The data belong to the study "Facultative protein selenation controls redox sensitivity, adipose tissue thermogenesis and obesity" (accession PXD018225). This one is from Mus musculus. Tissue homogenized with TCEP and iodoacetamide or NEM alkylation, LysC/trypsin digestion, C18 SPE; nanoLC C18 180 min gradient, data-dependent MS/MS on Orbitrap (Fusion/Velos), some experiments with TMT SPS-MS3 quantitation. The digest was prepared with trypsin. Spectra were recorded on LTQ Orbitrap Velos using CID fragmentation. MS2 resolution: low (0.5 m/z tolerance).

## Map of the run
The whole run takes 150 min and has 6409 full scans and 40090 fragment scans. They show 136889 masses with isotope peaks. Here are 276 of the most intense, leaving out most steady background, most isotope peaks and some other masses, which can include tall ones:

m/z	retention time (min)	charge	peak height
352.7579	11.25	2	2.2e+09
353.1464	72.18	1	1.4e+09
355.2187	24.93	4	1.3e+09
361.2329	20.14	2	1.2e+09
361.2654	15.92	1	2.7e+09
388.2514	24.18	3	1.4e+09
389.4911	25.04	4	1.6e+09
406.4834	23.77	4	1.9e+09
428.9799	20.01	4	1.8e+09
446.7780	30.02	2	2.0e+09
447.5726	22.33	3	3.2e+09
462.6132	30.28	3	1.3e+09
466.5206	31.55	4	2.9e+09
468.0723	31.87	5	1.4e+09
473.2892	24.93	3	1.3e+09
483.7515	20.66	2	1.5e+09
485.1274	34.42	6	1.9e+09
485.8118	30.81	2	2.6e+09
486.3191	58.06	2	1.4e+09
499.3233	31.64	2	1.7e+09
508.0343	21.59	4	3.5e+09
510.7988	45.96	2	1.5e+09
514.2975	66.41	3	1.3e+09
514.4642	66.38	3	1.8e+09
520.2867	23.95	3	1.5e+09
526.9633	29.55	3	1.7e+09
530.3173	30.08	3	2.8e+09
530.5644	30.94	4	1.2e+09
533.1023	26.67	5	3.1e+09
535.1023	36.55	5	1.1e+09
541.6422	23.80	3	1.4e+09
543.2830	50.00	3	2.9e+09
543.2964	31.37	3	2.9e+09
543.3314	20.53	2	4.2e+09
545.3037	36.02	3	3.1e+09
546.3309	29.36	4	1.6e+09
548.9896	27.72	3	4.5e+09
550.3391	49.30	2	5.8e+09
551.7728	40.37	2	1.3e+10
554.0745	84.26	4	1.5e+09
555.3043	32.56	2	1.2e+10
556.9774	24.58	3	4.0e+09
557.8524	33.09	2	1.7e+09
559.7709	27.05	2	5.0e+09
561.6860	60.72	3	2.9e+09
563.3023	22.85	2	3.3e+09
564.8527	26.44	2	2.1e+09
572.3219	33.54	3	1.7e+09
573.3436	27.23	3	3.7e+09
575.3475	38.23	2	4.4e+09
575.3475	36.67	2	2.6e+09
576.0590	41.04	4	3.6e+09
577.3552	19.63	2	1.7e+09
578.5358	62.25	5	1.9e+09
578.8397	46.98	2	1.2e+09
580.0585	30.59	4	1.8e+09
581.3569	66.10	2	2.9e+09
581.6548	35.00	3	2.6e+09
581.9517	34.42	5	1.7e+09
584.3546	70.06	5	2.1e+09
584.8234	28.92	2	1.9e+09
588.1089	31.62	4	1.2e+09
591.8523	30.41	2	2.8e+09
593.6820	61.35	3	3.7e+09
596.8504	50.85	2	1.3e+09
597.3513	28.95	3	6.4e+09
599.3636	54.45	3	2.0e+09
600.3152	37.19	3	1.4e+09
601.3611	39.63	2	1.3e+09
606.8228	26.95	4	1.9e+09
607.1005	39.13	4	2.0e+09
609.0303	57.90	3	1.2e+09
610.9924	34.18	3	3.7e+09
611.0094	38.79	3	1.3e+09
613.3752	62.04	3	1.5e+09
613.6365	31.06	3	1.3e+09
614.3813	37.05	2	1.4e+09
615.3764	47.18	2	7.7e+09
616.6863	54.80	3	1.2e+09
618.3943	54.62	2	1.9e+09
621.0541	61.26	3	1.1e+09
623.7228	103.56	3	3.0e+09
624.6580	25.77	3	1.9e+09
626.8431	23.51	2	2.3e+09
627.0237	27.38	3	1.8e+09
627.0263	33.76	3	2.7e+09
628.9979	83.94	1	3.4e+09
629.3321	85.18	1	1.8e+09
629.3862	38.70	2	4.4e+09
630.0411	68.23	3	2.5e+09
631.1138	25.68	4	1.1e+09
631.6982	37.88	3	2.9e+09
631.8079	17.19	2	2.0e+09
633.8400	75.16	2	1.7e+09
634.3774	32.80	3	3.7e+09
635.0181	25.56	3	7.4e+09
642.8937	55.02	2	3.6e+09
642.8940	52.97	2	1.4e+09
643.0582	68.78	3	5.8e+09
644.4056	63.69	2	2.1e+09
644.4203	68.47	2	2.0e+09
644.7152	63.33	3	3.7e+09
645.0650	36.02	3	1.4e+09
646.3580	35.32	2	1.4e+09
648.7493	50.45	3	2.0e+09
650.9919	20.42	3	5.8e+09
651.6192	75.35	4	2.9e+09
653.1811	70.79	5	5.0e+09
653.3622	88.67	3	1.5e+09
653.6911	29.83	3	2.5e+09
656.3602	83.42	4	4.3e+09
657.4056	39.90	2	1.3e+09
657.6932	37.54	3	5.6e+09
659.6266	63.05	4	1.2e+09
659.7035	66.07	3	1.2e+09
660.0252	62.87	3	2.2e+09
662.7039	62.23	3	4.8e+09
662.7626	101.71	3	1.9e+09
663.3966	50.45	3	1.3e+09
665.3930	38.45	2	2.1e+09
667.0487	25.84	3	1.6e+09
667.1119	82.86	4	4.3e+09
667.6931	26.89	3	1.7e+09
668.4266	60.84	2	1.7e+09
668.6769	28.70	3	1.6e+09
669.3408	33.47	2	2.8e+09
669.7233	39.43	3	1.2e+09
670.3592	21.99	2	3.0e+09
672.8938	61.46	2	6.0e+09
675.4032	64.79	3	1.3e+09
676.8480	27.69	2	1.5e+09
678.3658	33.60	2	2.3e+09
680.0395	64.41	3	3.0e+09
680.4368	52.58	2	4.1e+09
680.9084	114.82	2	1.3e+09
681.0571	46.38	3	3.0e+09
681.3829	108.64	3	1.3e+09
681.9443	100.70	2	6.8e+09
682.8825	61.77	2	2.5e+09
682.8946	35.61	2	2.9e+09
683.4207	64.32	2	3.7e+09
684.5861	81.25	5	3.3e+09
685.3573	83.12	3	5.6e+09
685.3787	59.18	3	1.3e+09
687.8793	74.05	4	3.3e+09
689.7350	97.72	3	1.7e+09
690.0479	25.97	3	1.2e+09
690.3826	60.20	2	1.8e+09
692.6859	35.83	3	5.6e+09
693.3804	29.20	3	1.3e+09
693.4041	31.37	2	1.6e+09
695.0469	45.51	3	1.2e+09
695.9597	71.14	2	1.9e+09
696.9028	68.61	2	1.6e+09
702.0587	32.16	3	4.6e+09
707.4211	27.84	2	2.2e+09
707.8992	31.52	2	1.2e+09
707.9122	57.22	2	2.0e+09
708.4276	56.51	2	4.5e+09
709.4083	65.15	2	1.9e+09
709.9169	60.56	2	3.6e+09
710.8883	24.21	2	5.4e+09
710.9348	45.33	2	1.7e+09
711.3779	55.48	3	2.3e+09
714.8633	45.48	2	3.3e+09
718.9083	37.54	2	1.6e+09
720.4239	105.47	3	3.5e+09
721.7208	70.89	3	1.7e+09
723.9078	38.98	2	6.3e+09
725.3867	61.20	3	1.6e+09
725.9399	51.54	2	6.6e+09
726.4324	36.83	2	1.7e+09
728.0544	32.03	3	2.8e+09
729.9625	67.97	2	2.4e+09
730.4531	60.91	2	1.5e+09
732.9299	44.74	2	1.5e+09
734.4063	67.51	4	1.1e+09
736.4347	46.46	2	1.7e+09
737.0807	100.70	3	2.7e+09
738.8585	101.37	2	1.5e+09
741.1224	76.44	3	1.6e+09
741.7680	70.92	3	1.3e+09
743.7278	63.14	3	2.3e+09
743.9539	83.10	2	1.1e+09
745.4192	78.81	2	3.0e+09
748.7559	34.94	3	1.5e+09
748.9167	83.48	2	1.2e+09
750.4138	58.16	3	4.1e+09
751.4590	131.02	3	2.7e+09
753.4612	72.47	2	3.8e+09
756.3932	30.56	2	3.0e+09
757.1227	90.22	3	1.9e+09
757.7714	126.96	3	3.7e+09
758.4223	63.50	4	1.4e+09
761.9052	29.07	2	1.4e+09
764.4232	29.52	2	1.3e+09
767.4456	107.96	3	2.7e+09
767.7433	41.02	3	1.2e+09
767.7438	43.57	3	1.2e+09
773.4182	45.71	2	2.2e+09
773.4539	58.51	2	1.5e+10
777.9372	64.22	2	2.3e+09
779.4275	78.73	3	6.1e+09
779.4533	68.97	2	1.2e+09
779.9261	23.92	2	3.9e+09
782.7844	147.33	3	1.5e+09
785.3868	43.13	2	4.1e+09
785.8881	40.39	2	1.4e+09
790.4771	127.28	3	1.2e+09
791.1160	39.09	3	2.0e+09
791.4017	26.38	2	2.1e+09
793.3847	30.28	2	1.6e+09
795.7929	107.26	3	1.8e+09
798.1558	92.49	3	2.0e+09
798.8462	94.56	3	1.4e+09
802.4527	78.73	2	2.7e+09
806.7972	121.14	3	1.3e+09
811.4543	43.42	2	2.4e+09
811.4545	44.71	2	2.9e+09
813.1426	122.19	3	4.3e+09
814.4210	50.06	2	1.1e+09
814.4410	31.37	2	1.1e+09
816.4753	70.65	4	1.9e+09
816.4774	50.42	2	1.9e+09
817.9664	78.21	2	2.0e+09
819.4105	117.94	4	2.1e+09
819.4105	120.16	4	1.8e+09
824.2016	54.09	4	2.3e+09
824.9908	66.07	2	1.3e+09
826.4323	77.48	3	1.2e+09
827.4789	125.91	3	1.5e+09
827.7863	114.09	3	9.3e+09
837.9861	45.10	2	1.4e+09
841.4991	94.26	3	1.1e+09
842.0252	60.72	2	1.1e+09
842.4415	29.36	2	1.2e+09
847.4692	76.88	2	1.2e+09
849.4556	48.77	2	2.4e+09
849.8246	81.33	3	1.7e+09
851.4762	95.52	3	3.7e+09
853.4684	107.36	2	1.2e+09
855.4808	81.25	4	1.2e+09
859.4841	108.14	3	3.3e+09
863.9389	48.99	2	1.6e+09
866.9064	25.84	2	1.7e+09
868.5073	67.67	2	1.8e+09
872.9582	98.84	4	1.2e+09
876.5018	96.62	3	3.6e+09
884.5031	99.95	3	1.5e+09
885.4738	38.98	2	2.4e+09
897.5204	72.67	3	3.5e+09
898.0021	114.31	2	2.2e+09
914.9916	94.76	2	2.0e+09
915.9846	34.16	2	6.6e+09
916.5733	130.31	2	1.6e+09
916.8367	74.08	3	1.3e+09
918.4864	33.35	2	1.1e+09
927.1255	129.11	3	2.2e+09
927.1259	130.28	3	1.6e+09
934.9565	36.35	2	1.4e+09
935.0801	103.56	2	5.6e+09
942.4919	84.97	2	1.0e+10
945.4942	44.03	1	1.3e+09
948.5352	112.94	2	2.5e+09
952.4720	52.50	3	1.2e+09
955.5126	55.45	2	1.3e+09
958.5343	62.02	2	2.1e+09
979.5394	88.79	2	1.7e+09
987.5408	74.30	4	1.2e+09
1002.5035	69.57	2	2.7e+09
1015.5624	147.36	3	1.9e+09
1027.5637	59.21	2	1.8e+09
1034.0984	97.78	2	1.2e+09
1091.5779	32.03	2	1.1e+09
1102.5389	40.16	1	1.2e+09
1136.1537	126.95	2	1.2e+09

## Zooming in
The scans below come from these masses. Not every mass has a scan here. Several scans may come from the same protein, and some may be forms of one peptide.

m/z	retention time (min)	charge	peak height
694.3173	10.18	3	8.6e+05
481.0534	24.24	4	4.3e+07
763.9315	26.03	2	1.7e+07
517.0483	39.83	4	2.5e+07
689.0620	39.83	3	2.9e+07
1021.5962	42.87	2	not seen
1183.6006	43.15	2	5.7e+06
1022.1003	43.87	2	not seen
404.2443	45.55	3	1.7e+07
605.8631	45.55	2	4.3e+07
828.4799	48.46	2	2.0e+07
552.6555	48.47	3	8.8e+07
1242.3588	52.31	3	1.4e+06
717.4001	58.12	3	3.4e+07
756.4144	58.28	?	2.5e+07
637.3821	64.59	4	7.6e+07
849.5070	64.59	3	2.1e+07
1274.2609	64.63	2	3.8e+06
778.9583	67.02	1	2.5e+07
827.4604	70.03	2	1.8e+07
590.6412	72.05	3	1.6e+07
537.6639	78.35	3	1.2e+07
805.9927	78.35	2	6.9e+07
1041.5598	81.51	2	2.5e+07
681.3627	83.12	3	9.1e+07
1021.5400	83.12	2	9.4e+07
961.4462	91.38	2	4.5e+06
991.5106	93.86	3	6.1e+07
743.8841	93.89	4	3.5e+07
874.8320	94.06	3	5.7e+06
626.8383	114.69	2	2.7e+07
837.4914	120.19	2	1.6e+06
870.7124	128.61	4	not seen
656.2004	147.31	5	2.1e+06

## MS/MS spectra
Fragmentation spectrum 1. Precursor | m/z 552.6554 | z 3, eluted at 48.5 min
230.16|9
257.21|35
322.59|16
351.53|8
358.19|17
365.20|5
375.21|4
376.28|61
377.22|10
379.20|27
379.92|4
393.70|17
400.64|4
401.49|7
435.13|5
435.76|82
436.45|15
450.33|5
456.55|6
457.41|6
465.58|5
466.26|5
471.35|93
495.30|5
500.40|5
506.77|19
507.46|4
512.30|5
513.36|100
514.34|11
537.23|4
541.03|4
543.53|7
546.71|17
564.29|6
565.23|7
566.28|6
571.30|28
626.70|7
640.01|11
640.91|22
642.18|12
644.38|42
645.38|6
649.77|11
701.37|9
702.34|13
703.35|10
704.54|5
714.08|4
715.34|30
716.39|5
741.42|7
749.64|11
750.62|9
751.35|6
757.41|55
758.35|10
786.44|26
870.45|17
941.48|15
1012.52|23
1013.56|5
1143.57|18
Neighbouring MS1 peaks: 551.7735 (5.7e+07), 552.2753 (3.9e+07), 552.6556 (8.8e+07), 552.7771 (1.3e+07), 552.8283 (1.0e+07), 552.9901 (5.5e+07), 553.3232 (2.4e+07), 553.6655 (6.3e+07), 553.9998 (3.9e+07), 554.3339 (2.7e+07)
Interpretation: (tmt)-QAAAWLAAMHK(tmt)
Match probability: 99%
From: Zinc finger FYVE domain-containing protein 21 (Zfyve21, Q8VCM3)
Annotated peaks: 376.28 -> y1, 513.36 -> y2, 257.21 -> y2++, 644.38 -> y3, 322.59 -> y3++, 715.34 -> y4, 786.44 -> y5, 393.70 -> y5++, 450.33 -> y6++, 649.77 -> y10++, 500.40 -> b3, 571.30 -> b4, 757.41 -> b5, 379.20 -> b5++, 870.45 -> b6, 435.76 -> b6++, 941.48 -> b7, 471.35 -> b7++, 1012.52 -> b8, 506.77 -> b8++, 1143.57 -> b9, 640.91 -> b10++, 495.30 -> y2-H2O, 358.19 -> b1 or y1-H2O, 546.71 -> prec-H2O+++, 377.22 -> y1 M+1, 514.34 -> y2 M+1, 645.38 -> y3 M+1, 716.39 -> y4 M+1, 758.35 -> b5 M+1, 1013.56 -> b8 M+1

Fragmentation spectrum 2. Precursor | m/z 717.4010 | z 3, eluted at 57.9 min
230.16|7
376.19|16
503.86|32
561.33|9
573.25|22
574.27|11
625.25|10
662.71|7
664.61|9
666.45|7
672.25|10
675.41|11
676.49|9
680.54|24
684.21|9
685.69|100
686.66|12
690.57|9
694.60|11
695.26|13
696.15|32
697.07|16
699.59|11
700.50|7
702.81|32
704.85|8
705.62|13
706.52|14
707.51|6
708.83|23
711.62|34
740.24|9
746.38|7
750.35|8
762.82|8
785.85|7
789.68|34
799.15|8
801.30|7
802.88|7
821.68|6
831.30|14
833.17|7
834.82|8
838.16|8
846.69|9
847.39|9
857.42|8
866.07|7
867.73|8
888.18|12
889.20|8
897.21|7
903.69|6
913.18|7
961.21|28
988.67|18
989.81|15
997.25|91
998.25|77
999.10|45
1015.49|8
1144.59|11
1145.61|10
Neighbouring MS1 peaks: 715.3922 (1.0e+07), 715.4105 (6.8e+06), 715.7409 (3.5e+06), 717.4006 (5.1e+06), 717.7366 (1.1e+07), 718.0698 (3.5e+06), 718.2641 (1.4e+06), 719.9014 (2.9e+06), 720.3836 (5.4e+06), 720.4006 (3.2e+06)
Interpretation: (tmt)-C(nem)DVETLEWSK(tmt)K(tmt)
Match probability: 99%
From: Acyl-CoA synthetase short-chain family member 3, mitochondrial (Acss3, Q14DH7)
Annotated peaks: 376.19 -> y1, 503.86 -> y4++, 625.25 -> y6++, 675.41 -> y7++, 740.24 -> y8++, 789.68 -> y9++, 847.39 -> y10++, 573.25 -> b2, 672.25 -> b3, 801.30 -> b4, 1015.49 -> b6, 1144.59 -> b7, 888.18 -> b10++, 988.67 -> y4-H2O, 838.16 -> y10-H2O++, 711.62 -> prec-H2O+++, 574.27 -> b2 M+1, 1145.61 -> b7 M+1

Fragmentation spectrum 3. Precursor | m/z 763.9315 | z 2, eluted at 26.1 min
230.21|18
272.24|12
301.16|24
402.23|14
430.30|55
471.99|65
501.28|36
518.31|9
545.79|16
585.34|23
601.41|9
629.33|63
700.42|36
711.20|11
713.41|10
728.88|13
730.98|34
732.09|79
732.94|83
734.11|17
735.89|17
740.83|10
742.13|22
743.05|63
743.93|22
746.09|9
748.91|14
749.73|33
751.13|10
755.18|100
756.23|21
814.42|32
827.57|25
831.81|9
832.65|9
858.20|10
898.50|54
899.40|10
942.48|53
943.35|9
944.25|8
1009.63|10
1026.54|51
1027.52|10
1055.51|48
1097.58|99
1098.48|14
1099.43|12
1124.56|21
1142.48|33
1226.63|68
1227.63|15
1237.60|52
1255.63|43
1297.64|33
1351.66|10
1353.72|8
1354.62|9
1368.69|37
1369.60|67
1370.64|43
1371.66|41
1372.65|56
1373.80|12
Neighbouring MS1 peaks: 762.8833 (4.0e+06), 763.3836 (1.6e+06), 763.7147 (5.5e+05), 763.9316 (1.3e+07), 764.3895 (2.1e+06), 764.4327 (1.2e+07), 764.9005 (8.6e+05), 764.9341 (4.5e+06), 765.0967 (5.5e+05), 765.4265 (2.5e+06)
Interpretation: (tmt)-AEAQANQISLPR
Match probability: 99%
From: COMM domain-containing protein 9 (Commd9, Q8K2Q0)
Annotated peaks: 272.24 -> y2, 585.34 -> y5, 713.41 -> y6, 827.57 -> y7, 898.50 -> y8, 1026.54 -> y9, 1097.58 -> y10, 1226.63 -> y11, 301.16 -> b1, 430.30 -> b2, 501.28 -> b3, 629.33 -> b4, 700.42 -> b5, 814.42 -> b6, 942.48 -> b7, 1055.51 -> b8, 1142.48 -> b9, 1255.63 -> b10, 1124.56 -> b9-H2O, 402.23 -> a2, 601.41 -> a4, 755.18 -> prec-H2O++, 899.40 -> y8 M+1, 943.35 -> b7 M+1, 1027.52 -> y9 M+1, 1098.48 -> y10 M+1, 1227.63 -> y11 M+1

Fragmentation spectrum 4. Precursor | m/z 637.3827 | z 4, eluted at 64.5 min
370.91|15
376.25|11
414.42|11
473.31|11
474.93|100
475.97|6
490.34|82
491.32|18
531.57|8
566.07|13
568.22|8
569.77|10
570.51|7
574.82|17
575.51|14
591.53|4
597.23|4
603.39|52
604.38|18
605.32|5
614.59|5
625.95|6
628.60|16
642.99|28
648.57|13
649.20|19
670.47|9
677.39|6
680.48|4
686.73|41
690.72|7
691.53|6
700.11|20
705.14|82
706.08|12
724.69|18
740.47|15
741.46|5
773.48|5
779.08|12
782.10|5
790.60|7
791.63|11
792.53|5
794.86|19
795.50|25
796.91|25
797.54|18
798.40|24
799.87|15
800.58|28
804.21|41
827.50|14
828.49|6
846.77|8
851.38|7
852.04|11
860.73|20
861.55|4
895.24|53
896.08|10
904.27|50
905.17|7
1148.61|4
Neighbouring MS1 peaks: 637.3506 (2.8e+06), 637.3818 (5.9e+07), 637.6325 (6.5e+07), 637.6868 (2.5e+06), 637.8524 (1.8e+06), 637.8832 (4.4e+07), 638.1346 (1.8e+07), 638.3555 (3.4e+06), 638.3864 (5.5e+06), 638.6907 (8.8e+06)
Interpretation: (tmt)-FK(tmt)VDLSPYPTISHINK(tmt)
Match probability: 99%
From: Maleylacetoacetate isomerase (Gstz1, Q9WVL0)
Annotated peaks: 376.25 -> y1, 490.34 -> y2, 603.39 -> y3, 740.47 -> y4, 370.91 -> y4++, 827.50 -> y5, 414.42 -> y5++, 569.77 -> y8++, 700.11 -> y10++, 799.87 -> y12++, 474.93 -> b4++, 531.57 -> b5++, 1148.61 -> b6, 574.82 -> b6++, 705.14 -> b8++, 804.21 -> b10++, 860.73 -> b11++, 904.27 -> b12++, 686.73 -> b14+++, 473.31 -> y2-NH3, 895.24 -> b12-H2O++, 491.32 -> y2 M+1, 604.38 -> y3 M+1, 741.46 -> y4 M+1, 828.49 -> y5 M+1

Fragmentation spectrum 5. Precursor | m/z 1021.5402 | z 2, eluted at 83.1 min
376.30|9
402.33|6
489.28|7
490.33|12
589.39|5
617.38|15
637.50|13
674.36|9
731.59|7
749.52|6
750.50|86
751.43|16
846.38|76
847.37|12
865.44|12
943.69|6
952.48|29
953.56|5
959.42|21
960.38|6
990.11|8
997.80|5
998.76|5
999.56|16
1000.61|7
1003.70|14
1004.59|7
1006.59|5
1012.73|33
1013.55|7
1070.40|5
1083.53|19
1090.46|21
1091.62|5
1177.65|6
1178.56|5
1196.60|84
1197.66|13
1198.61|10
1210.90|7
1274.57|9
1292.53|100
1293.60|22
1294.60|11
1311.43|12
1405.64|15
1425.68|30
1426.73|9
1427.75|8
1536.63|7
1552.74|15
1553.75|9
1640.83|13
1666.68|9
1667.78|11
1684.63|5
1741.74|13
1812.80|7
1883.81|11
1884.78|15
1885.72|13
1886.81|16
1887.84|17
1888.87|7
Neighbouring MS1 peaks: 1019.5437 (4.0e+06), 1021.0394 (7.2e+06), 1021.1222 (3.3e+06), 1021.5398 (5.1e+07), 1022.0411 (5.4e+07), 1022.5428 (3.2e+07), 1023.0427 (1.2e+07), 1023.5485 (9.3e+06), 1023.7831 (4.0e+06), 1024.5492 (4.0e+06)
Interpretation: (tmt)-ATSQGGDLMSDLFNK(tmt)
Match probability: 99%
From: WASH complex subunit 1 (Washc1, Q8VDD8)
Annotated peaks: 376.30 -> y1, 490.33 -> y2, 637.50 -> y3, 750.50 -> y4, 865.44 -> y5, 952.48 -> y6, 1083.53 -> y7, 1196.60 -> y8, 1425.68 -> y11, 1553.75 -> y12, 1640.83 -> y13, 1741.74 -> y14, 402.33 -> b2, 489.28 -> b3, 617.38 -> b4, 674.36 -> b5, 846.38 -> b7, 959.42 -> b8, 1090.46 -> b9, 1177.65 -> b10, 1292.53 -> b11, 1405.64 -> b12, 1552.74 -> b13, 1666.68 -> b14, 1536.63 -> y12-NH3, 1274.57 -> b11-H2O, 589.39 -> a4, 1012.73 -> prec-H2O++, 751.43 -> y4 M+1, 847.37 -> b7 M+1, 953.56 -> y6 M+1, 960.38 -> b8 M+1, 1091.62 -> b9 M+1, 1197.66 -> y8 M+1, 1426.73 -> y11 M+1, 1667.78 -> b14 M+1

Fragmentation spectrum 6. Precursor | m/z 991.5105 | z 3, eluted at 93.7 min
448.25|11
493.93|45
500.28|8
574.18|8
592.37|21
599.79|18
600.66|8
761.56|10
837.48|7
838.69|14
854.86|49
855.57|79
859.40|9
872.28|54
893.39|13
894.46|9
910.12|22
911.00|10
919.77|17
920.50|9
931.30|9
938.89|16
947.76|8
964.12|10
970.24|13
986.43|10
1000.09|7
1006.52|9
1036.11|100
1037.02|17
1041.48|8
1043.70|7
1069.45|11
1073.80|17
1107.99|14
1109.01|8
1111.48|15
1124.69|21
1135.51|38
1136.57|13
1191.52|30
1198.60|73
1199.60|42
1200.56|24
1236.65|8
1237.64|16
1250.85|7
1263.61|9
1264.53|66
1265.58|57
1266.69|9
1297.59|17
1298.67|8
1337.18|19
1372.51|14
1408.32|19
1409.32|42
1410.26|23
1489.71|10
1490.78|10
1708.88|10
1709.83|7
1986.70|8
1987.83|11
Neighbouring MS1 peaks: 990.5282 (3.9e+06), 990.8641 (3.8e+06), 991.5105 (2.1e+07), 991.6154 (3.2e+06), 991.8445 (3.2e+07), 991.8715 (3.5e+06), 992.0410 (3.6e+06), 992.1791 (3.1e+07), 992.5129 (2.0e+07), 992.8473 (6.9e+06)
Interpretation: (tmt)-AFGSPFGLEEPQWVPDK(tmt)EC(nem)PR
Match probability: 99%
From: Zinc finger FYVE domain-containing protein 21 (Zfyve21, Q8VCM3)
Annotated peaks: 500.28 -> y3, 986.43 -> y5, 493.93 -> y5++, 1198.60 -> y7, 599.79 -> y7++, 1297.59 -> y8, 1708.88 -> y11, 854.86 -> y11++, 919.77 -> y12++, 1069.45 -> y15++, 1191.52 -> y17++, 1263.61 -> y19++, 448.25 -> b2, 592.37 -> b4, 893.39 -> b7, 1006.52 -> b8, 1135.51 -> b9, 1264.53 -> b10, 1489.71 -> b12, 838.69 -> b13++, 1237.64 -> b18++, 574.18 -> b4-H2O, 894.46 -> b7 M+1, 1136.57 -> b9 M+1, 1199.60 -> y7 M+1, 1265.58 -> b10 M+1, 1298.67 -> y8 M+1, 1490.78 -> b12 M+1, 1709.83 -> y11 M+1

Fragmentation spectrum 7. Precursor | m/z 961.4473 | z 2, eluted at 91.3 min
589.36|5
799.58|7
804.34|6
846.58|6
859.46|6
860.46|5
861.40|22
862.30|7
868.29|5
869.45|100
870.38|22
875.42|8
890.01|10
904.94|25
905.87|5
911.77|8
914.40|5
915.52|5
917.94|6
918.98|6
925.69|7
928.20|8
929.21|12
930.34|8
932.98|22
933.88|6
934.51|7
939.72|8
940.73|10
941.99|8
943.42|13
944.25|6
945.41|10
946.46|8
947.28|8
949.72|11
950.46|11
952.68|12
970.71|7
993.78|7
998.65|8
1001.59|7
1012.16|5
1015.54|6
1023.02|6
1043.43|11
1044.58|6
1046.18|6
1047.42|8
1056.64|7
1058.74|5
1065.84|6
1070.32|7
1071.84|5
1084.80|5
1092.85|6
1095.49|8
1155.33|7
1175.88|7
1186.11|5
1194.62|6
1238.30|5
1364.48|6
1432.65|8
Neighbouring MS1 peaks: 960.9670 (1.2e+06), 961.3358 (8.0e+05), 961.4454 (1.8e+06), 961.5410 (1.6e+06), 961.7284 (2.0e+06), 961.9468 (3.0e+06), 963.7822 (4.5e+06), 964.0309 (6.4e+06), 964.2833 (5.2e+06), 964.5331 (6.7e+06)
Interpretation: (ac)-AAPPGEYFSVGSQVSC(nem)R
Match probability: 99%
From: Protein LSM12 (Lsm12, Q9D0R8)
Annotated peaks: 589.36 -> y4, 804.34 -> y6, 861.40 -> y7, 1047.42 -> y9, 1194.62 -> y10, 869.45 -> y15++, 904.94 -> y16++, 875.42 -> b8, 1432.65 -> b14, 943.42 -> y8-NH3, 1043.43 -> b10-H2O, 952.68 -> prec-H2O++, 862.30 -> y7 M+1, 944.25 -> y8-NH3 M+1, 1044.58 -> b10-H2O M+1

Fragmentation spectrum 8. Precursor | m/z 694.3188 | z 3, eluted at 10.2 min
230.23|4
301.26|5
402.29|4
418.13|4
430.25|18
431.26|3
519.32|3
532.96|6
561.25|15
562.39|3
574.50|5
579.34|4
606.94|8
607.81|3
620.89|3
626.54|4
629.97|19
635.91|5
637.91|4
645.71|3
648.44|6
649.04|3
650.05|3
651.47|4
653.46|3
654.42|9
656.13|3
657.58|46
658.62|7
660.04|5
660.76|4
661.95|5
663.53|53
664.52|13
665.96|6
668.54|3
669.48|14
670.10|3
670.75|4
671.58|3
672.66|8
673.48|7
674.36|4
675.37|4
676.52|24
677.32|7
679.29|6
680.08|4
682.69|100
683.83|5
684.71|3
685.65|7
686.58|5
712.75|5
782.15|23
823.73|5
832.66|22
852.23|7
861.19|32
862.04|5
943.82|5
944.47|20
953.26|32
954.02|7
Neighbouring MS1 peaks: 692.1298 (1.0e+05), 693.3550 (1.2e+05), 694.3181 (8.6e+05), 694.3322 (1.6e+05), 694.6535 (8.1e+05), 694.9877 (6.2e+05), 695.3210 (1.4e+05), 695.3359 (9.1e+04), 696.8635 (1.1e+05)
Interpretation: none found

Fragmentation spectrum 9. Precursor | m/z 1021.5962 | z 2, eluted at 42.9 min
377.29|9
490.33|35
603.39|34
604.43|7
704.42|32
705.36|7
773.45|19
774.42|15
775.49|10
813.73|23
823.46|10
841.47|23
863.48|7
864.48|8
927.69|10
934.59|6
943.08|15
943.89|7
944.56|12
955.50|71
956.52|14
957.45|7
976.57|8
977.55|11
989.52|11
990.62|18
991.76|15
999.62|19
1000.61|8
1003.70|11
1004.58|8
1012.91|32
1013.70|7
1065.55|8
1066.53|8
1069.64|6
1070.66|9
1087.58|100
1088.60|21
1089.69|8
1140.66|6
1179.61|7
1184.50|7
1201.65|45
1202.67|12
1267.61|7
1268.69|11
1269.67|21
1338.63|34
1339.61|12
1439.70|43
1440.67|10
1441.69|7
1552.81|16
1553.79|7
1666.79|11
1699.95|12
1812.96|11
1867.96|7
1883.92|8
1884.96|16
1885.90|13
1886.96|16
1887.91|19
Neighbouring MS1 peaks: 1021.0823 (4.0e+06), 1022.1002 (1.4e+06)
Interpretation: (tmt)-FLITHNPTNATLNK(tmt)
Match probability: 99%
From: Protein tyrosine phosphatase type IVA 1 (Ptp4a1, Q63739) (or a close relative)
Annotated peaks: 775.49 -> y5, 990.62 -> y7, 1087.58 -> y8, 1201.65 -> y9, 1338.63 -> y10, 1439.70 -> y11, 377.29 -> b1, 841.47 -> b5, 955.50 -> b6, 1267.61 -> b9, 1666.79 -> b13, 1069.64 -> y8-H2O, 1070.66 -> y8-NH3, 1184.50 -> y9-NH3, 823.46 -> b5-H2O, 490.33 -> b2 or y2, 603.39 -> y3 or b3, 704.42 -> y4 or b4, 1552.81 -> y12 or b12, 1012.91 -> prec-H2O++, 956.52 -> b6 M+1, 1088.60 -> y8 M+1, 1202.67 -> y9 M+1, 1339.61 -> y10 M+1, 1440.67 -> y11 M+1

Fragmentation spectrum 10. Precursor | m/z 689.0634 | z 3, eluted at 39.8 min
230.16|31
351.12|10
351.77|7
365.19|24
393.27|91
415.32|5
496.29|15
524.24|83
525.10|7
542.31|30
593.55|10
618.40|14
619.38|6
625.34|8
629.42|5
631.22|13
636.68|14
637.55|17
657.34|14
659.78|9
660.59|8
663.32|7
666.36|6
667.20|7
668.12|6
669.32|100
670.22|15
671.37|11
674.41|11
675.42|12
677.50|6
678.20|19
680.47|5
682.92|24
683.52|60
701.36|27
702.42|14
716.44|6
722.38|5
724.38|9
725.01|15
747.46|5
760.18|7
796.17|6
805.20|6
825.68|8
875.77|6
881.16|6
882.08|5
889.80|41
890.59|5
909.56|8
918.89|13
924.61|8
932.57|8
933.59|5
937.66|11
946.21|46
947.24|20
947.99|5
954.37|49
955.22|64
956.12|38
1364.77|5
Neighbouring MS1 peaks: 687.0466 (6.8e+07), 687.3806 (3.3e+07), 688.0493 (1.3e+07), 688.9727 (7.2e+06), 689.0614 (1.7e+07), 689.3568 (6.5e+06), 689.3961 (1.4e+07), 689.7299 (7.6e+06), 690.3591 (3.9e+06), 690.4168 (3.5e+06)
Interpretation: (tmt)-AREDFIK(tmt)EAMQIR
Match probability: 99%
From: Dehydrogenase/reductase SDR family member 4 (Dhrs4, Q99LB2)
Annotated peaks: 618.40 -> y5, 747.46 -> y6, 1364.77 -> y9, 682.92 -> y9++, 805.20 -> y11++, 701.36 -> b4, 351.12 -> b4++, 659.78 -> b7++, 724.38 -> b8++, 760.18 -> b9++, 825.68 -> b10++, 889.80 -> b11++, 593.55 -> b11+++, 946.21 -> b12++, 631.22 -> b12+++, 365.19 -> y6-H2O++, 619.38 -> y5 M+1, 702.42 -> b4 M+1

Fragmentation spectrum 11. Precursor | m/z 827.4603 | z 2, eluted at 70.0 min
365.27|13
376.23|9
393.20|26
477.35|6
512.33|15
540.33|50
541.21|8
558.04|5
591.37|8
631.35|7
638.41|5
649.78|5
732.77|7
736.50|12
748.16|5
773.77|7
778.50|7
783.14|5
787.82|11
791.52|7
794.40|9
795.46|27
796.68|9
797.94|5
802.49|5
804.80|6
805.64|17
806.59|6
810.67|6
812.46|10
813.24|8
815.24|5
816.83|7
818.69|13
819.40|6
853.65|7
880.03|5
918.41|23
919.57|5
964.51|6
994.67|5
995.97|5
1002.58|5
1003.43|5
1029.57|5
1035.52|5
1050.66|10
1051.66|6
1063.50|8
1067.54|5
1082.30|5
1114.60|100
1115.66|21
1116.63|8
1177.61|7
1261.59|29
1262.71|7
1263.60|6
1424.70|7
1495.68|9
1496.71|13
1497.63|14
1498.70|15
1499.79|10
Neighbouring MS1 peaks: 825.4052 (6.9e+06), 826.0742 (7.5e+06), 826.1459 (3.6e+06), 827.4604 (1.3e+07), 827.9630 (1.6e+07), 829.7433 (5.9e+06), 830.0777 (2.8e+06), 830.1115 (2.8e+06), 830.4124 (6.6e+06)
Interpretation: (tmt)-YFPVC(nem)VNTK(tmt)
Match probability: 99%
From: WASH complex subunit 1 (Washc1, Q8VDD8)
Annotated peaks: 376.23 -> y1, 477.35 -> y2, 591.37 -> y3, 918.41 -> y5, 1114.60 -> y7, 631.35 -> y8++, 393.20 -> b1, 540.33 -> b2, 736.50 -> b4, 964.51 -> b5, 1063.50 -> b6, 1177.61 -> b7, 365.27 -> a1, 512.33 -> a2, 1035.52 -> a6, 1261.59 -> y8 or b8-NH3, 818.69 -> prec-H2O++, 541.21 -> b2 M+1, 919.57 -> y5 M+1, 1115.66 -> y7 M+1

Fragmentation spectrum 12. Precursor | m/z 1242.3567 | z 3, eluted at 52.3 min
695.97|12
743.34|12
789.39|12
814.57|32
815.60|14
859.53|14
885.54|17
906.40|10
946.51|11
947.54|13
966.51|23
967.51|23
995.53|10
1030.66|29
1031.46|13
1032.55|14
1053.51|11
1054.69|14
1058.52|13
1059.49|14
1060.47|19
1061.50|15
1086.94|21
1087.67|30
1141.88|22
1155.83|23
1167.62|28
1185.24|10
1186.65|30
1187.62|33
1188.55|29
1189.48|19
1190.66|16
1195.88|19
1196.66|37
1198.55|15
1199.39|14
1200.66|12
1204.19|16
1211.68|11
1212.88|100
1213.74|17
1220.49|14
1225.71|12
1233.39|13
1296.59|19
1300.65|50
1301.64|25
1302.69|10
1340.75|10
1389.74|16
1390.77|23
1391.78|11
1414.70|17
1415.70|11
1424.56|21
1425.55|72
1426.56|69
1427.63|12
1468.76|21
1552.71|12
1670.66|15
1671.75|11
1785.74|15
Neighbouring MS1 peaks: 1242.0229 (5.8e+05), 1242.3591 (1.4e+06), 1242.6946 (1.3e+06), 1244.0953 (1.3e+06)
Interpretation: (tmt)-SK(tmt)DK(tmt)EDLVC(nem)SAALHNPQESPATLTK(tmt) picked at isotope +1
Match probability: 85%
From: Reticulon-4 (Rtn4, Q99P72)
Annotated peaks: 859.53 -> y6, 946.51 -> y7, 1300.65 -> y10, 1414.70 -> y11, 947.54 -> y16++, 1167.62 -> y19++, 1468.76 -> y22++, 789.39 -> b3, 1390.77 -> b6, 695.97 -> b6++, 1030.66 -> b12++, 1155.83 -> b14++, 1212.88 -> b15++, 1389.74 -> b18++, 1058.52 -> y8-NH3, 1186.65 -> y9-NH3, 1301.64 -> y10 M+1, 1391.78 -> b6 M+1, 1415.70 -> y11 M+1

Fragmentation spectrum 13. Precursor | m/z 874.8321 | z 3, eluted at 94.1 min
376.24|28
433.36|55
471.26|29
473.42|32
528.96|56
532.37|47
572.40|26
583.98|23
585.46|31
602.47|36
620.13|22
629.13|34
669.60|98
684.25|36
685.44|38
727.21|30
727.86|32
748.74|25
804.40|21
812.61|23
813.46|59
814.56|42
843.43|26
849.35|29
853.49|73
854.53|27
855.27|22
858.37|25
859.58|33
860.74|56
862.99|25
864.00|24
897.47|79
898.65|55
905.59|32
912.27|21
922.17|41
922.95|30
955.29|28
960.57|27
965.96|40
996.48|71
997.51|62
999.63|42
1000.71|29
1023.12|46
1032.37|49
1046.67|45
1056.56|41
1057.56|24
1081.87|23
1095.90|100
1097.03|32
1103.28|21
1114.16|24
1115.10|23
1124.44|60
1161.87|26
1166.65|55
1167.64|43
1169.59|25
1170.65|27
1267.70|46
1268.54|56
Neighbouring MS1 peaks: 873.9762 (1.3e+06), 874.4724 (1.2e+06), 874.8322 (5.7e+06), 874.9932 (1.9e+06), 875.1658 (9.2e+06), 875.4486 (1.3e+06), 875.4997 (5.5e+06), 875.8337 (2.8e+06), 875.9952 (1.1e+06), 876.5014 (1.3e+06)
Interpretation: (tmt)-AVATLQGEGLSVTGIVC(nem)HVGK(tmt)
Match probability: 99%
From: Dehydrogenase/reductase SDR family member 4 (Dhrs4, Q99LB2)
Annotated peaks: 376.24 -> y1, 433.36 -> y2, 532.37 -> y3, 897.47 -> y5, 996.48 -> y6, 1166.65 -> y8, 583.98 -> y8++, 1267.70 -> y9, 727.86 -> y11++, 812.61 -> y13++, 905.59 -> y15++, 1161.87 -> y20++, 471.26 -> b3, 572.40 -> b4, 685.44 -> b5, 813.46 -> b6, 999.63 -> b8, 1056.56 -> b9, 1169.59 -> b10, 585.46 -> b10++, 629.13 -> b11++, 1095.90 -> b19++, 1124.44 -> b20++, 960.57 -> y16-H2O++, 1103.28 -> y19-H2O++, 620.13 -> b11-H2O++, 669.60 -> b12-H2O++ or y4, 898.65 -> y5 M+1, 1000.71 -> b8 M+1, 1057.56 -> b9 M+1, 1167.64 -> y8 M+1

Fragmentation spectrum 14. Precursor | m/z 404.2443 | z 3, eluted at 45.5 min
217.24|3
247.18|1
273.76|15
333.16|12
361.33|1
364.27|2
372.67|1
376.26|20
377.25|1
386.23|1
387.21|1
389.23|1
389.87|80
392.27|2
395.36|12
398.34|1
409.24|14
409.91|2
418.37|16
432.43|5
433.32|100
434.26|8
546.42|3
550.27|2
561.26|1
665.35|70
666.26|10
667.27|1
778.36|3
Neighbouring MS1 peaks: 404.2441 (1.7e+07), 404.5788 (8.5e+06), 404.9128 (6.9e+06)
Interpretation: HLLWDLGK(tmt)
Match probability: 99%
From: Succinate dehydrogenase cytochrome b560 subunit, mitochondrial (Sdhc, Q9CZB0)
Annotated peaks: 376.26 -> y1, 433.32 -> y2, 217.24 -> y2++, 546.42 -> y3, 273.76 -> y3++, 364.27 -> b3, 550.27 -> b4, 665.35 -> b5, 333.16 -> b5++, 778.36 -> b6, 389.87 -> b6++, 418.37 -> b7++, 409.24 -> b7-H2O++, 377.25 -> y1 M+1, 434.26 -> y2 M+1, 666.26 -> b5 M+1

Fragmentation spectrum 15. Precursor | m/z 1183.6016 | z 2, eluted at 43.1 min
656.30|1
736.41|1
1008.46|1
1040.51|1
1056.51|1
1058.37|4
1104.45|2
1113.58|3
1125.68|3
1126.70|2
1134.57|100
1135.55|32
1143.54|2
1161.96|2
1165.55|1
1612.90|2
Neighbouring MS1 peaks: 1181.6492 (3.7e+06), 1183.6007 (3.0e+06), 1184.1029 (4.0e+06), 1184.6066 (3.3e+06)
Interpretation: (tmt)-GPLPAAPPTAPERQPS(ph)WER
Match probability: 55%
From: Reticulon-4 (Rtn4, Q99P72), if the peptide is right
Annotated peaks: 656.30 -> y5-H3PO4, 1134.57 -> prec-H3PO4++

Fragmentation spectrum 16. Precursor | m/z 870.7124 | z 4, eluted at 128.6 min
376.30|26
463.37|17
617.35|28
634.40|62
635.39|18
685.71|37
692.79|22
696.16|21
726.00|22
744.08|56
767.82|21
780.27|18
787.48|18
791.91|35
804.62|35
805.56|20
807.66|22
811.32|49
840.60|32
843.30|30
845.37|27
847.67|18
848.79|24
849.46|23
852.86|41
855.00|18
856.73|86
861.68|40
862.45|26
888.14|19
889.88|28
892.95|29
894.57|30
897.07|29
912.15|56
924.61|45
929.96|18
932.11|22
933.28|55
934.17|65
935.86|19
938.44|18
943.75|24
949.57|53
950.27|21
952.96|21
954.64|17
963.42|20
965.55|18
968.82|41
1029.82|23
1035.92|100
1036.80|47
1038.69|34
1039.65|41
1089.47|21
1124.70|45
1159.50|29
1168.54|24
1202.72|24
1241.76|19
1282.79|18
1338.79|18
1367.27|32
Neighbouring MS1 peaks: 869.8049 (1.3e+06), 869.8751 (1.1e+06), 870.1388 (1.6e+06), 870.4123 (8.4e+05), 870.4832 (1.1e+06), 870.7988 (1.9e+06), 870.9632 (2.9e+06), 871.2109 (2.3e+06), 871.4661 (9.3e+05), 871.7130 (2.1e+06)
Interpretation: (tmt)-VPVLDHWWQTETGSPITASC(nem)IGLGNSK(tmt)
Match probability: 99%
From: Acyl-CoA synthetase short-chain family member 3, mitochondrial (Acss3, Q14DH7)
Annotated peaks: 376.30 -> y1, 463.37 -> y2, 634.40 -> y4, 804.62 -> y6, 1202.72 -> y20++, 696.16 -> b9++, 811.32 -> b11++, 861.68 -> b12++, 889.88 -> b13++, 933.28 -> b14++, 1038.69 -> b16++, 1089.47 -> b17++, 1124.70 -> b18++, 1168.54 -> b19++, 1338.79 -> b21++, 1367.27 -> b22++, 787.48 -> y6-NH3, 924.61 -> b14-H2O++, 635.39 -> y4 M+1, 805.56 -> y6 M+1

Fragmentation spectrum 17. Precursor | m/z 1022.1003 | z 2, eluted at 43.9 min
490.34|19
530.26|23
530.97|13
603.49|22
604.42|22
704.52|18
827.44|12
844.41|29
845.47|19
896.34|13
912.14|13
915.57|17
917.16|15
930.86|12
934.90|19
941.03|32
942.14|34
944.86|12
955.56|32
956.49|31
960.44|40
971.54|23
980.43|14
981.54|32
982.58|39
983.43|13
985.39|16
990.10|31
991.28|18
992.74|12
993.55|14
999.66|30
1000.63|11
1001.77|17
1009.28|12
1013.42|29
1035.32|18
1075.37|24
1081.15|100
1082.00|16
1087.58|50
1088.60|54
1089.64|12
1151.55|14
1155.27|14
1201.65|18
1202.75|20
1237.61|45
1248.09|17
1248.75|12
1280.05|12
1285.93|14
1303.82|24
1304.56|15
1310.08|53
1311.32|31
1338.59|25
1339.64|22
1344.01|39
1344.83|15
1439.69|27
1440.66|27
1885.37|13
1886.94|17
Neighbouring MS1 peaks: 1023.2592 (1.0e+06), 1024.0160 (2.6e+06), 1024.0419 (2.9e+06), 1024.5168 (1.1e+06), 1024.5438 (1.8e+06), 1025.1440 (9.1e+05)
Interpretation: (tmt)-FLITHNPTNATLNK(tmt) picked at isotope +1
Match probability: 80%
From: Protein tyrosine phosphatase type IVA 1 (Ptp4a1, Q63739) (or a close relative), if the peptide is right
Annotated peaks: 1087.58 -> y8, 1201.65 -> y9, 955.56 -> b6, 490.34 -> y2 or b2, 603.49 -> y3 or b3, 704.52 -> b4 or y4, 1338.59 -> y10 or b10, 1439.69 -> y11 or b11

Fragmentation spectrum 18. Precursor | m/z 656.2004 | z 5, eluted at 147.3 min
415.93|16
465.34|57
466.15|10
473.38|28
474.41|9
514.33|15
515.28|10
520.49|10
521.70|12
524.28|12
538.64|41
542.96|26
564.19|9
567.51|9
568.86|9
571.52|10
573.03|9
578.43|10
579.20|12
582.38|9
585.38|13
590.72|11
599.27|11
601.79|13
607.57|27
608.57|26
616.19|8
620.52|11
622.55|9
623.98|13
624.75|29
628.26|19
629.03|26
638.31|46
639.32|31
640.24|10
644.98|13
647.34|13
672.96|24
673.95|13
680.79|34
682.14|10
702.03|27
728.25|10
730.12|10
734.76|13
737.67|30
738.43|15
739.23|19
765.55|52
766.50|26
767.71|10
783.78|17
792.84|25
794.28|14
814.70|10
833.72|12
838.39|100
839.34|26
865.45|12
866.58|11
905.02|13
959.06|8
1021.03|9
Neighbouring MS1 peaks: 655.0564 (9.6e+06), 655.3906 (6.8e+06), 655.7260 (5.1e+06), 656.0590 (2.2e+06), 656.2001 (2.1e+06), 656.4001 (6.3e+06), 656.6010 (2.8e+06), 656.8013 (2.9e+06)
Interpretation: (tmt)-VPLLLPNVSALESQIEMGNIVK(tmt)PK(tmt)
Match probability: 99%
From: Reticulon-4 (Rtn4, Q99P72)
Annotated peaks: 473.38 -> y2, 465.34 -> y4++, 838.39 -> y19+++, 765.55 -> b5, 474.41 -> y2 M+1, 766.50 -> b5 M+1

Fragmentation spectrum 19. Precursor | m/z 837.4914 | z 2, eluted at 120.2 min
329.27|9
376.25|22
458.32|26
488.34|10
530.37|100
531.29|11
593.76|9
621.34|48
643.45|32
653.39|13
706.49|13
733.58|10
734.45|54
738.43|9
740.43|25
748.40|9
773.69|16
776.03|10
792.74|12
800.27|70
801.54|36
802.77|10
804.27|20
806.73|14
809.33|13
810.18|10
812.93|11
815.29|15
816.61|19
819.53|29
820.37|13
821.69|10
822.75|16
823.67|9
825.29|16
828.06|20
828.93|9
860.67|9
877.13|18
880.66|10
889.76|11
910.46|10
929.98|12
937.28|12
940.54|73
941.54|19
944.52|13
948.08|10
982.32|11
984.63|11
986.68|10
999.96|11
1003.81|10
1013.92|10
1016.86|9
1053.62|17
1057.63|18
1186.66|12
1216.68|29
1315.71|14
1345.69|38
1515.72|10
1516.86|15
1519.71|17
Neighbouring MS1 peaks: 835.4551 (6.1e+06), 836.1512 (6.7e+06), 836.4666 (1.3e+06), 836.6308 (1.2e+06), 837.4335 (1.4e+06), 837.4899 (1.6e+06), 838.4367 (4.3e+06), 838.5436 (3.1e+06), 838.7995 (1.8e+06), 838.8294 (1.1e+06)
Interpretation: (tmt)-VEYIPLLEEALR
Match probability: 99%
From: Acyl-CoA synthetase short-chain family member 3, mitochondrial (Acss3, Q14DH7)
Annotated peaks: 488.34 -> y4, 940.54 -> y8, 1053.62 -> y9, 1216.68 -> y10, 1345.69 -> y11, 329.27 -> b1, 458.32 -> b2, 621.34 -> b3, 734.45 -> b4, 944.52 -> b6, 1057.63 -> b7, 1186.66 -> b8, 1315.71 -> b9, 706.49 -> a4, 941.54 -> y8 M+1

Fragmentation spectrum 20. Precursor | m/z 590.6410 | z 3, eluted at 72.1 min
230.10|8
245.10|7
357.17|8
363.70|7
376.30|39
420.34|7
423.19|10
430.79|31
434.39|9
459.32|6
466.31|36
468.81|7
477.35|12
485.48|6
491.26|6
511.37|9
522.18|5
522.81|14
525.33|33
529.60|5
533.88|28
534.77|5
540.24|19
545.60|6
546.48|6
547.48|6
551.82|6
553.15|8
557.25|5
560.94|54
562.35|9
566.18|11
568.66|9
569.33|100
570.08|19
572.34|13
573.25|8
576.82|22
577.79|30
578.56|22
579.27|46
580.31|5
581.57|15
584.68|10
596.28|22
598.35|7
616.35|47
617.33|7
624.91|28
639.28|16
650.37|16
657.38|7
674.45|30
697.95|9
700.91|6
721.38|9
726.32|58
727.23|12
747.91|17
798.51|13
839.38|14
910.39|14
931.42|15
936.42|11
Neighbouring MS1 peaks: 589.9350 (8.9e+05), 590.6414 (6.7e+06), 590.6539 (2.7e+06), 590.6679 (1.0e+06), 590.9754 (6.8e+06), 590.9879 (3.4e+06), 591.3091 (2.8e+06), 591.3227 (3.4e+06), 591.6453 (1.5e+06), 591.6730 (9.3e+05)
Interpretation: (tmt)-WSLPM(ox)ALSVC(nem)HR
Match probability: 99%
From: Succinate dehydrogenase cytochrome b560 subunit, mitochondrial (Sdhc, Q9CZB0)
Annotated peaks: 540.24 -> y3, 639.28 -> y4, 726.32 -> y5, 363.70 -> y5++, 839.38 -> y6, 420.34 -> y6++, 910.39 -> y7, 577.79 -> y9++, 616.35 -> b3, 430.79 -> b5++, 931.42 -> b6, 466.31 -> b6++, 522.81 -> b7++, 798.51 -> b11++, 522.18 -> y3-H2O, 598.35 -> b3-H2O, 557.25 -> b8-H2O++, 584.68 -> prec-H2O+++, 617.33 -> b3 M+1, 727.23 -> y5 M+1

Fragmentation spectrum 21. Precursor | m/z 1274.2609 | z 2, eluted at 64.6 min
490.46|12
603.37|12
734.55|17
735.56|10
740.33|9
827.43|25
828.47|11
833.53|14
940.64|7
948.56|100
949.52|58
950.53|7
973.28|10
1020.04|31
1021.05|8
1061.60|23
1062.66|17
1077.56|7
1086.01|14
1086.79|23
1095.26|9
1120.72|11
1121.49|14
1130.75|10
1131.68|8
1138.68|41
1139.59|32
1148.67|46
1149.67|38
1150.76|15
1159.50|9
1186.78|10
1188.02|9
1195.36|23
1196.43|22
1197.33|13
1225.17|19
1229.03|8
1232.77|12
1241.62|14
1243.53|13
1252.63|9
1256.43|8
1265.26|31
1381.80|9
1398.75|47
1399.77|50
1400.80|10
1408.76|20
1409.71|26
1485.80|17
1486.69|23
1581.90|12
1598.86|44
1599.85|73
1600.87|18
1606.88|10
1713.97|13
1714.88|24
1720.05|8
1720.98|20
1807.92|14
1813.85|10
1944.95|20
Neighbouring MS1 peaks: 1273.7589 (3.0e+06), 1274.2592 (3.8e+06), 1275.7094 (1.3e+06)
Interpretation: (tmt)-FK(tmt)VDLSPYPTISHINK(tmt) picked at isotope +1
Match probability: 99%
From: Maleylacetoacetate isomerase (Gstz1, Q9WVL0)
Annotated peaks: 603.37 -> y3, 740.33 -> y4, 827.43 -> y5, 940.64 -> y6, 1138.68 -> y8, 1398.75 -> y10, 1485.80 -> y11, 1598.86 -> y12, 1713.97 -> y13, 734.55 -> b2, 833.53 -> b3, 948.56 -> b4, 1061.60 -> b5, 1148.67 -> b6, 1408.76 -> b8, 1606.88 -> b10, 1720.05 -> b11, 1381.80 -> y10-NH3, 1581.90 -> y12-NH3, 1130.75 -> b6-H2O, 1120.72 -> a6, 735.56 -> b2 M+1, 828.47 -> y5 M+1, 949.52 -> b4 M+1, 1062.66 -> b5 M+1, 1139.59 -> y8 M+1, 1149.67 -> b6 M+1, 1399.77 -> y10 M+1

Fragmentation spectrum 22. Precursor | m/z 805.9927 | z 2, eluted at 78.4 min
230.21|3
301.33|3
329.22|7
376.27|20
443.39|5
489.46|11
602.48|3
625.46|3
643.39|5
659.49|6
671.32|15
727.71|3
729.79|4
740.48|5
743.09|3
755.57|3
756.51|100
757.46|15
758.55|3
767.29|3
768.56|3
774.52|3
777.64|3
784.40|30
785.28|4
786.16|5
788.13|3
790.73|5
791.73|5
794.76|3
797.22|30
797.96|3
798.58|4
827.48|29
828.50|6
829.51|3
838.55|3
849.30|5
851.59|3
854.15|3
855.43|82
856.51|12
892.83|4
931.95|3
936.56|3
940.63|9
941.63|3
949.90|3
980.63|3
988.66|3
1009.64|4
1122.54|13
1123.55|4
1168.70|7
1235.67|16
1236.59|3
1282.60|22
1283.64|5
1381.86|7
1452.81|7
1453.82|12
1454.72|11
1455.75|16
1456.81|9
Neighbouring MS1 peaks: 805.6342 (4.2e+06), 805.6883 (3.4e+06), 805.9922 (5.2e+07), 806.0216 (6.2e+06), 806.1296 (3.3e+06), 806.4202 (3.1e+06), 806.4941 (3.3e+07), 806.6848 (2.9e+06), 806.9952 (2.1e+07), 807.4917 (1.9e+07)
Interpretation: (tmt)-VNC(nem)LAPGLIK(tmt)
Match probability: 99%
From: Dehydrogenase/reductase SDR family member 4 (Dhrs4, Q99LB2)
Annotated peaks: 376.27 -> y1, 489.46 -> y2, 602.48 -> y3, 659.49 -> y4, 756.51 -> y5, 827.48 -> y6, 940.63 -> y7, 1168.70 -> y8, 1282.60 -> y9, 329.22 -> b1, 443.39 -> b2, 671.32 -> b3, 784.40 -> b4, 855.43 -> b5, 1009.64 -> b7, 1122.54 -> b8, 1235.67 -> b9, 767.29 -> b4-NH3, 838.55 -> b5-NH3, 301.33 -> a1, 643.39 -> a3, 797.22 -> prec-H2O++, 757.46 -> y5 M+1, 785.28 -> b4 M+1, 828.50 -> y6 M+1, 856.51 -> b5 M+1, 941.63 -> y7 M+1, 1123.55 -> b8 M+1, 1236.59 -> b9 M+1, 1283.64 -> y9 M+1

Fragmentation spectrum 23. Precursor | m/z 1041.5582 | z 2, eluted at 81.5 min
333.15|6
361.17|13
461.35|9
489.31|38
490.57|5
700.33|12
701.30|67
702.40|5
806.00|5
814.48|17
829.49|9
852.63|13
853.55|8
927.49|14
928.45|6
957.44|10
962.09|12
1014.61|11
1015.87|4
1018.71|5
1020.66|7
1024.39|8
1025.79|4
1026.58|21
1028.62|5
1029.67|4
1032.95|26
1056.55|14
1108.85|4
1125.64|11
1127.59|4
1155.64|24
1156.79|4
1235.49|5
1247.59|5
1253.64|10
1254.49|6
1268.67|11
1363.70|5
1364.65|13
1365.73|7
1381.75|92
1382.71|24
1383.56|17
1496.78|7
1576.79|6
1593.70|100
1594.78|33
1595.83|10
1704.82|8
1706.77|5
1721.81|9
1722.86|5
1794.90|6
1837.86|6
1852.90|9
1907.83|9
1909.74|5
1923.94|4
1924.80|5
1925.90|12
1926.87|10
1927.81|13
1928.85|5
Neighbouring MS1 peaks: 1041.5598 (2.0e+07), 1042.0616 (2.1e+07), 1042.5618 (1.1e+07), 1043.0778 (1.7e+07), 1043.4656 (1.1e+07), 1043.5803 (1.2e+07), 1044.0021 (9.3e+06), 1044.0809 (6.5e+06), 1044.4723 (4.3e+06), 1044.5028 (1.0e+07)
Interpretation: (tmt)-MQPDQQVVINC(nem)AIIR
Match probability: 99%
From: Vasodilator-stimulated phosphoprotein (Vasp, P70460)
Annotated peaks: 700.33 -> y5, 814.48 -> y6, 927.49 -> y7, 1026.58 -> y8, 1125.64 -> y9, 1253.64 -> y10, 1381.75 -> y11, 1496.78 -> y12, 1593.70 -> y13, 1721.81 -> y14, 361.17 -> b1, 489.31 -> b2, 701.30 -> b4, 829.49 -> b5, 957.44 -> b6, 1056.55 -> b7, 1155.64 -> b8, 1268.67 -> b9, 1794.90 -> b13, 1907.83 -> b14, 1363.70 -> y11-H2O, 1576.79 -> y13-NH3, 1704.82 -> y14-NH3, 852.63 -> y14-H2O++, 1364.65 -> b10-H2O, 333.15 -> a1, 461.35 -> a2, 1028.62 -> a7, 1127.59 -> a8, 702.40 -> b4 M+1, 928.45 -> y7 M+1, 1156.79 -> b8 M+1, 1254.49 -> y10 M+1, 1594.78 -> y13 M+1, 1722.86 -> y14 M+1

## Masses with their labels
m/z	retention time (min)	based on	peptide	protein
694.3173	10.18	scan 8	unknown	-
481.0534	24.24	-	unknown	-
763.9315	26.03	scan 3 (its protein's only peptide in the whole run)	(tmt)-AEAQANQISLPR	Commd9 (rests on one peptide)
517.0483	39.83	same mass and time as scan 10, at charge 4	(tmt)-AREDFIK(tmt)EAMQIR	Dhrs4
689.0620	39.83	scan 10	(tmt)-AREDFIK(tmt)EAMQIR	Dhrs4
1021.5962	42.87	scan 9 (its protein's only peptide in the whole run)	(tmt)-FLITHNPTNATLNK(tmt)	Ptp4a1 (or a close relative) (rests on one peptide)
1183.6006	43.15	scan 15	(tmt)-GPLPAAPPTAPERQPS(ph)WER (uncertain)	Rtn4, if the peptide is right
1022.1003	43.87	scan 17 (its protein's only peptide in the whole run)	(tmt)-FLITHNPTNATLNK(tmt) picked at isotope +1 (uncertain)	Ptp4a1 (or a close relative), if the peptide is right (rests on one peptide)
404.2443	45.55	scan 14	HLLWDLGK(tmt)	Sdhc
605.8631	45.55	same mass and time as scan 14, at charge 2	HLLWDLGK(tmt)	Sdhc
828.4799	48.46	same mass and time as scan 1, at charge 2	(tmt)-QAAAWLAAMHK(tmt)	Zfyve21
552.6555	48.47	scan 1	(tmt)-QAAAWLAAMHK(tmt)	Zfyve21
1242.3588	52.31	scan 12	(tmt)-SK(tmt)DK(tmt)EDLVC(nem)SAALHNPQESPATLTK(tmt) picked at isotope +1	Rtn4
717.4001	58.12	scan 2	(tmt)-C(nem)DVETLEWSK(tmt)K(tmt)	Acss3
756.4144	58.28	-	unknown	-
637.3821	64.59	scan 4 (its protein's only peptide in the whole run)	(tmt)-FK(tmt)VDLSPYPTISHINK(tmt)	Gstz1 (rests on one peptide)
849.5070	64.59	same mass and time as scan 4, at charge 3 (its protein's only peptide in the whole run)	(tmt)-FK(tmt)VDLSPYPTISHINK(tmt)	Gstz1 (rests on one peptide)
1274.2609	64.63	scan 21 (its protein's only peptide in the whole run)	(tmt)-FK(tmt)VDLSPYPTISHINK(tmt) picked at isotope +1	Gstz1 (rests on one peptide)
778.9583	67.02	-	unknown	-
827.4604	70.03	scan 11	(tmt)-YFPVC(nem)VNTK(tmt)	Washc1
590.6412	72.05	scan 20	(tmt)-WSLPM(ox)ALSVC(nem)HR	Sdhc
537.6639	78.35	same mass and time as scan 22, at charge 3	(tmt)-VNC(nem)LAPGLIK(tmt)	Dhrs4
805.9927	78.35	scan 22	(tmt)-VNC(nem)LAPGLIK(tmt)	Dhrs4
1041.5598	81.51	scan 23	(tmt)-MQPDQQVVINC(nem)AIIR	Vasp
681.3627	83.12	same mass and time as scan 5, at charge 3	(tmt)-ATSQGGDLMSDLFNK(tmt)	Washc1
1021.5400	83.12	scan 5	(tmt)-ATSQGGDLMSDLFNK(tmt)	Washc1
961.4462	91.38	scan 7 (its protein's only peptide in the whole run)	(ac)-AAPPGEYFSVGSQVSC(nem)R	Lsm12 (rests on one peptide)
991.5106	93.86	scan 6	(tmt)-AFGSPFGLEEPQWVPDK(tmt)EC(nem)PR	Zfyve21
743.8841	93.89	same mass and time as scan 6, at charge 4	(tmt)-AFGSPFGLEEPQWVPDK(tmt)EC(nem)PR	Zfyve21
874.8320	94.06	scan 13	(tmt)-AVATLQGEGLSVTGIVC(nem)HVGK(tmt)	Dhrs4
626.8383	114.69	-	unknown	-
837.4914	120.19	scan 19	(tmt)-VEYIPLLEEALR	Acss3
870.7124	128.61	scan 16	(tmt)-VPVLDHWWQTETGSPITASC(nem)IGLGNSK(tmt)	Acss3
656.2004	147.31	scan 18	(tmt)-VPLLLPNVSALESQIEMGNIVK(tmt)PK(tmt)	Rtn4

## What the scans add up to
- Scans 1 and 6: 2 peptides of Zinc finger FYVE domain-containing protein 21 (Zfyve21, Q8VCM3). These scans cover residues 29-49 and 213-223 of its 234 residues.
- Scans 2, 16 and 19: 3 peptides of Acyl-CoA synthetase short-chain family member 3, mitochondrial (Acss3, Q14DH7). These scans cover residues 227-238, 423-433 and 437-463 of its 682 residues.
- Scans 5 and 11: 2 peptides of WASH complex subunit 1 (Washc1, Q8VDD8). These scans cover residues 141-149 and 409-423 of its 475 residues.
- Scans 10, 13 and 22: 3 peptides of Dehydrogenase/reductase SDR family member 4 (Dhrs4, Q99LB2). These scans cover residues 73-93, 208-217 and 229-241 of its 279 residues.
- Scans 12 and 18: 2 peptides of Reticulon-4 (Rtn4, Q99P72). These scans cover residues 311-335 and 918-941 of its 1162 residues. Scan 15 may belong here too.
- Scans 14 and 20: 2 peptides of Succinate dehydrogenase cytochrome b560 subunit, mitochondrial (Sdhc, Q9CZB0). These scans cover residues 61-72 and 134-141 of its 169 residues.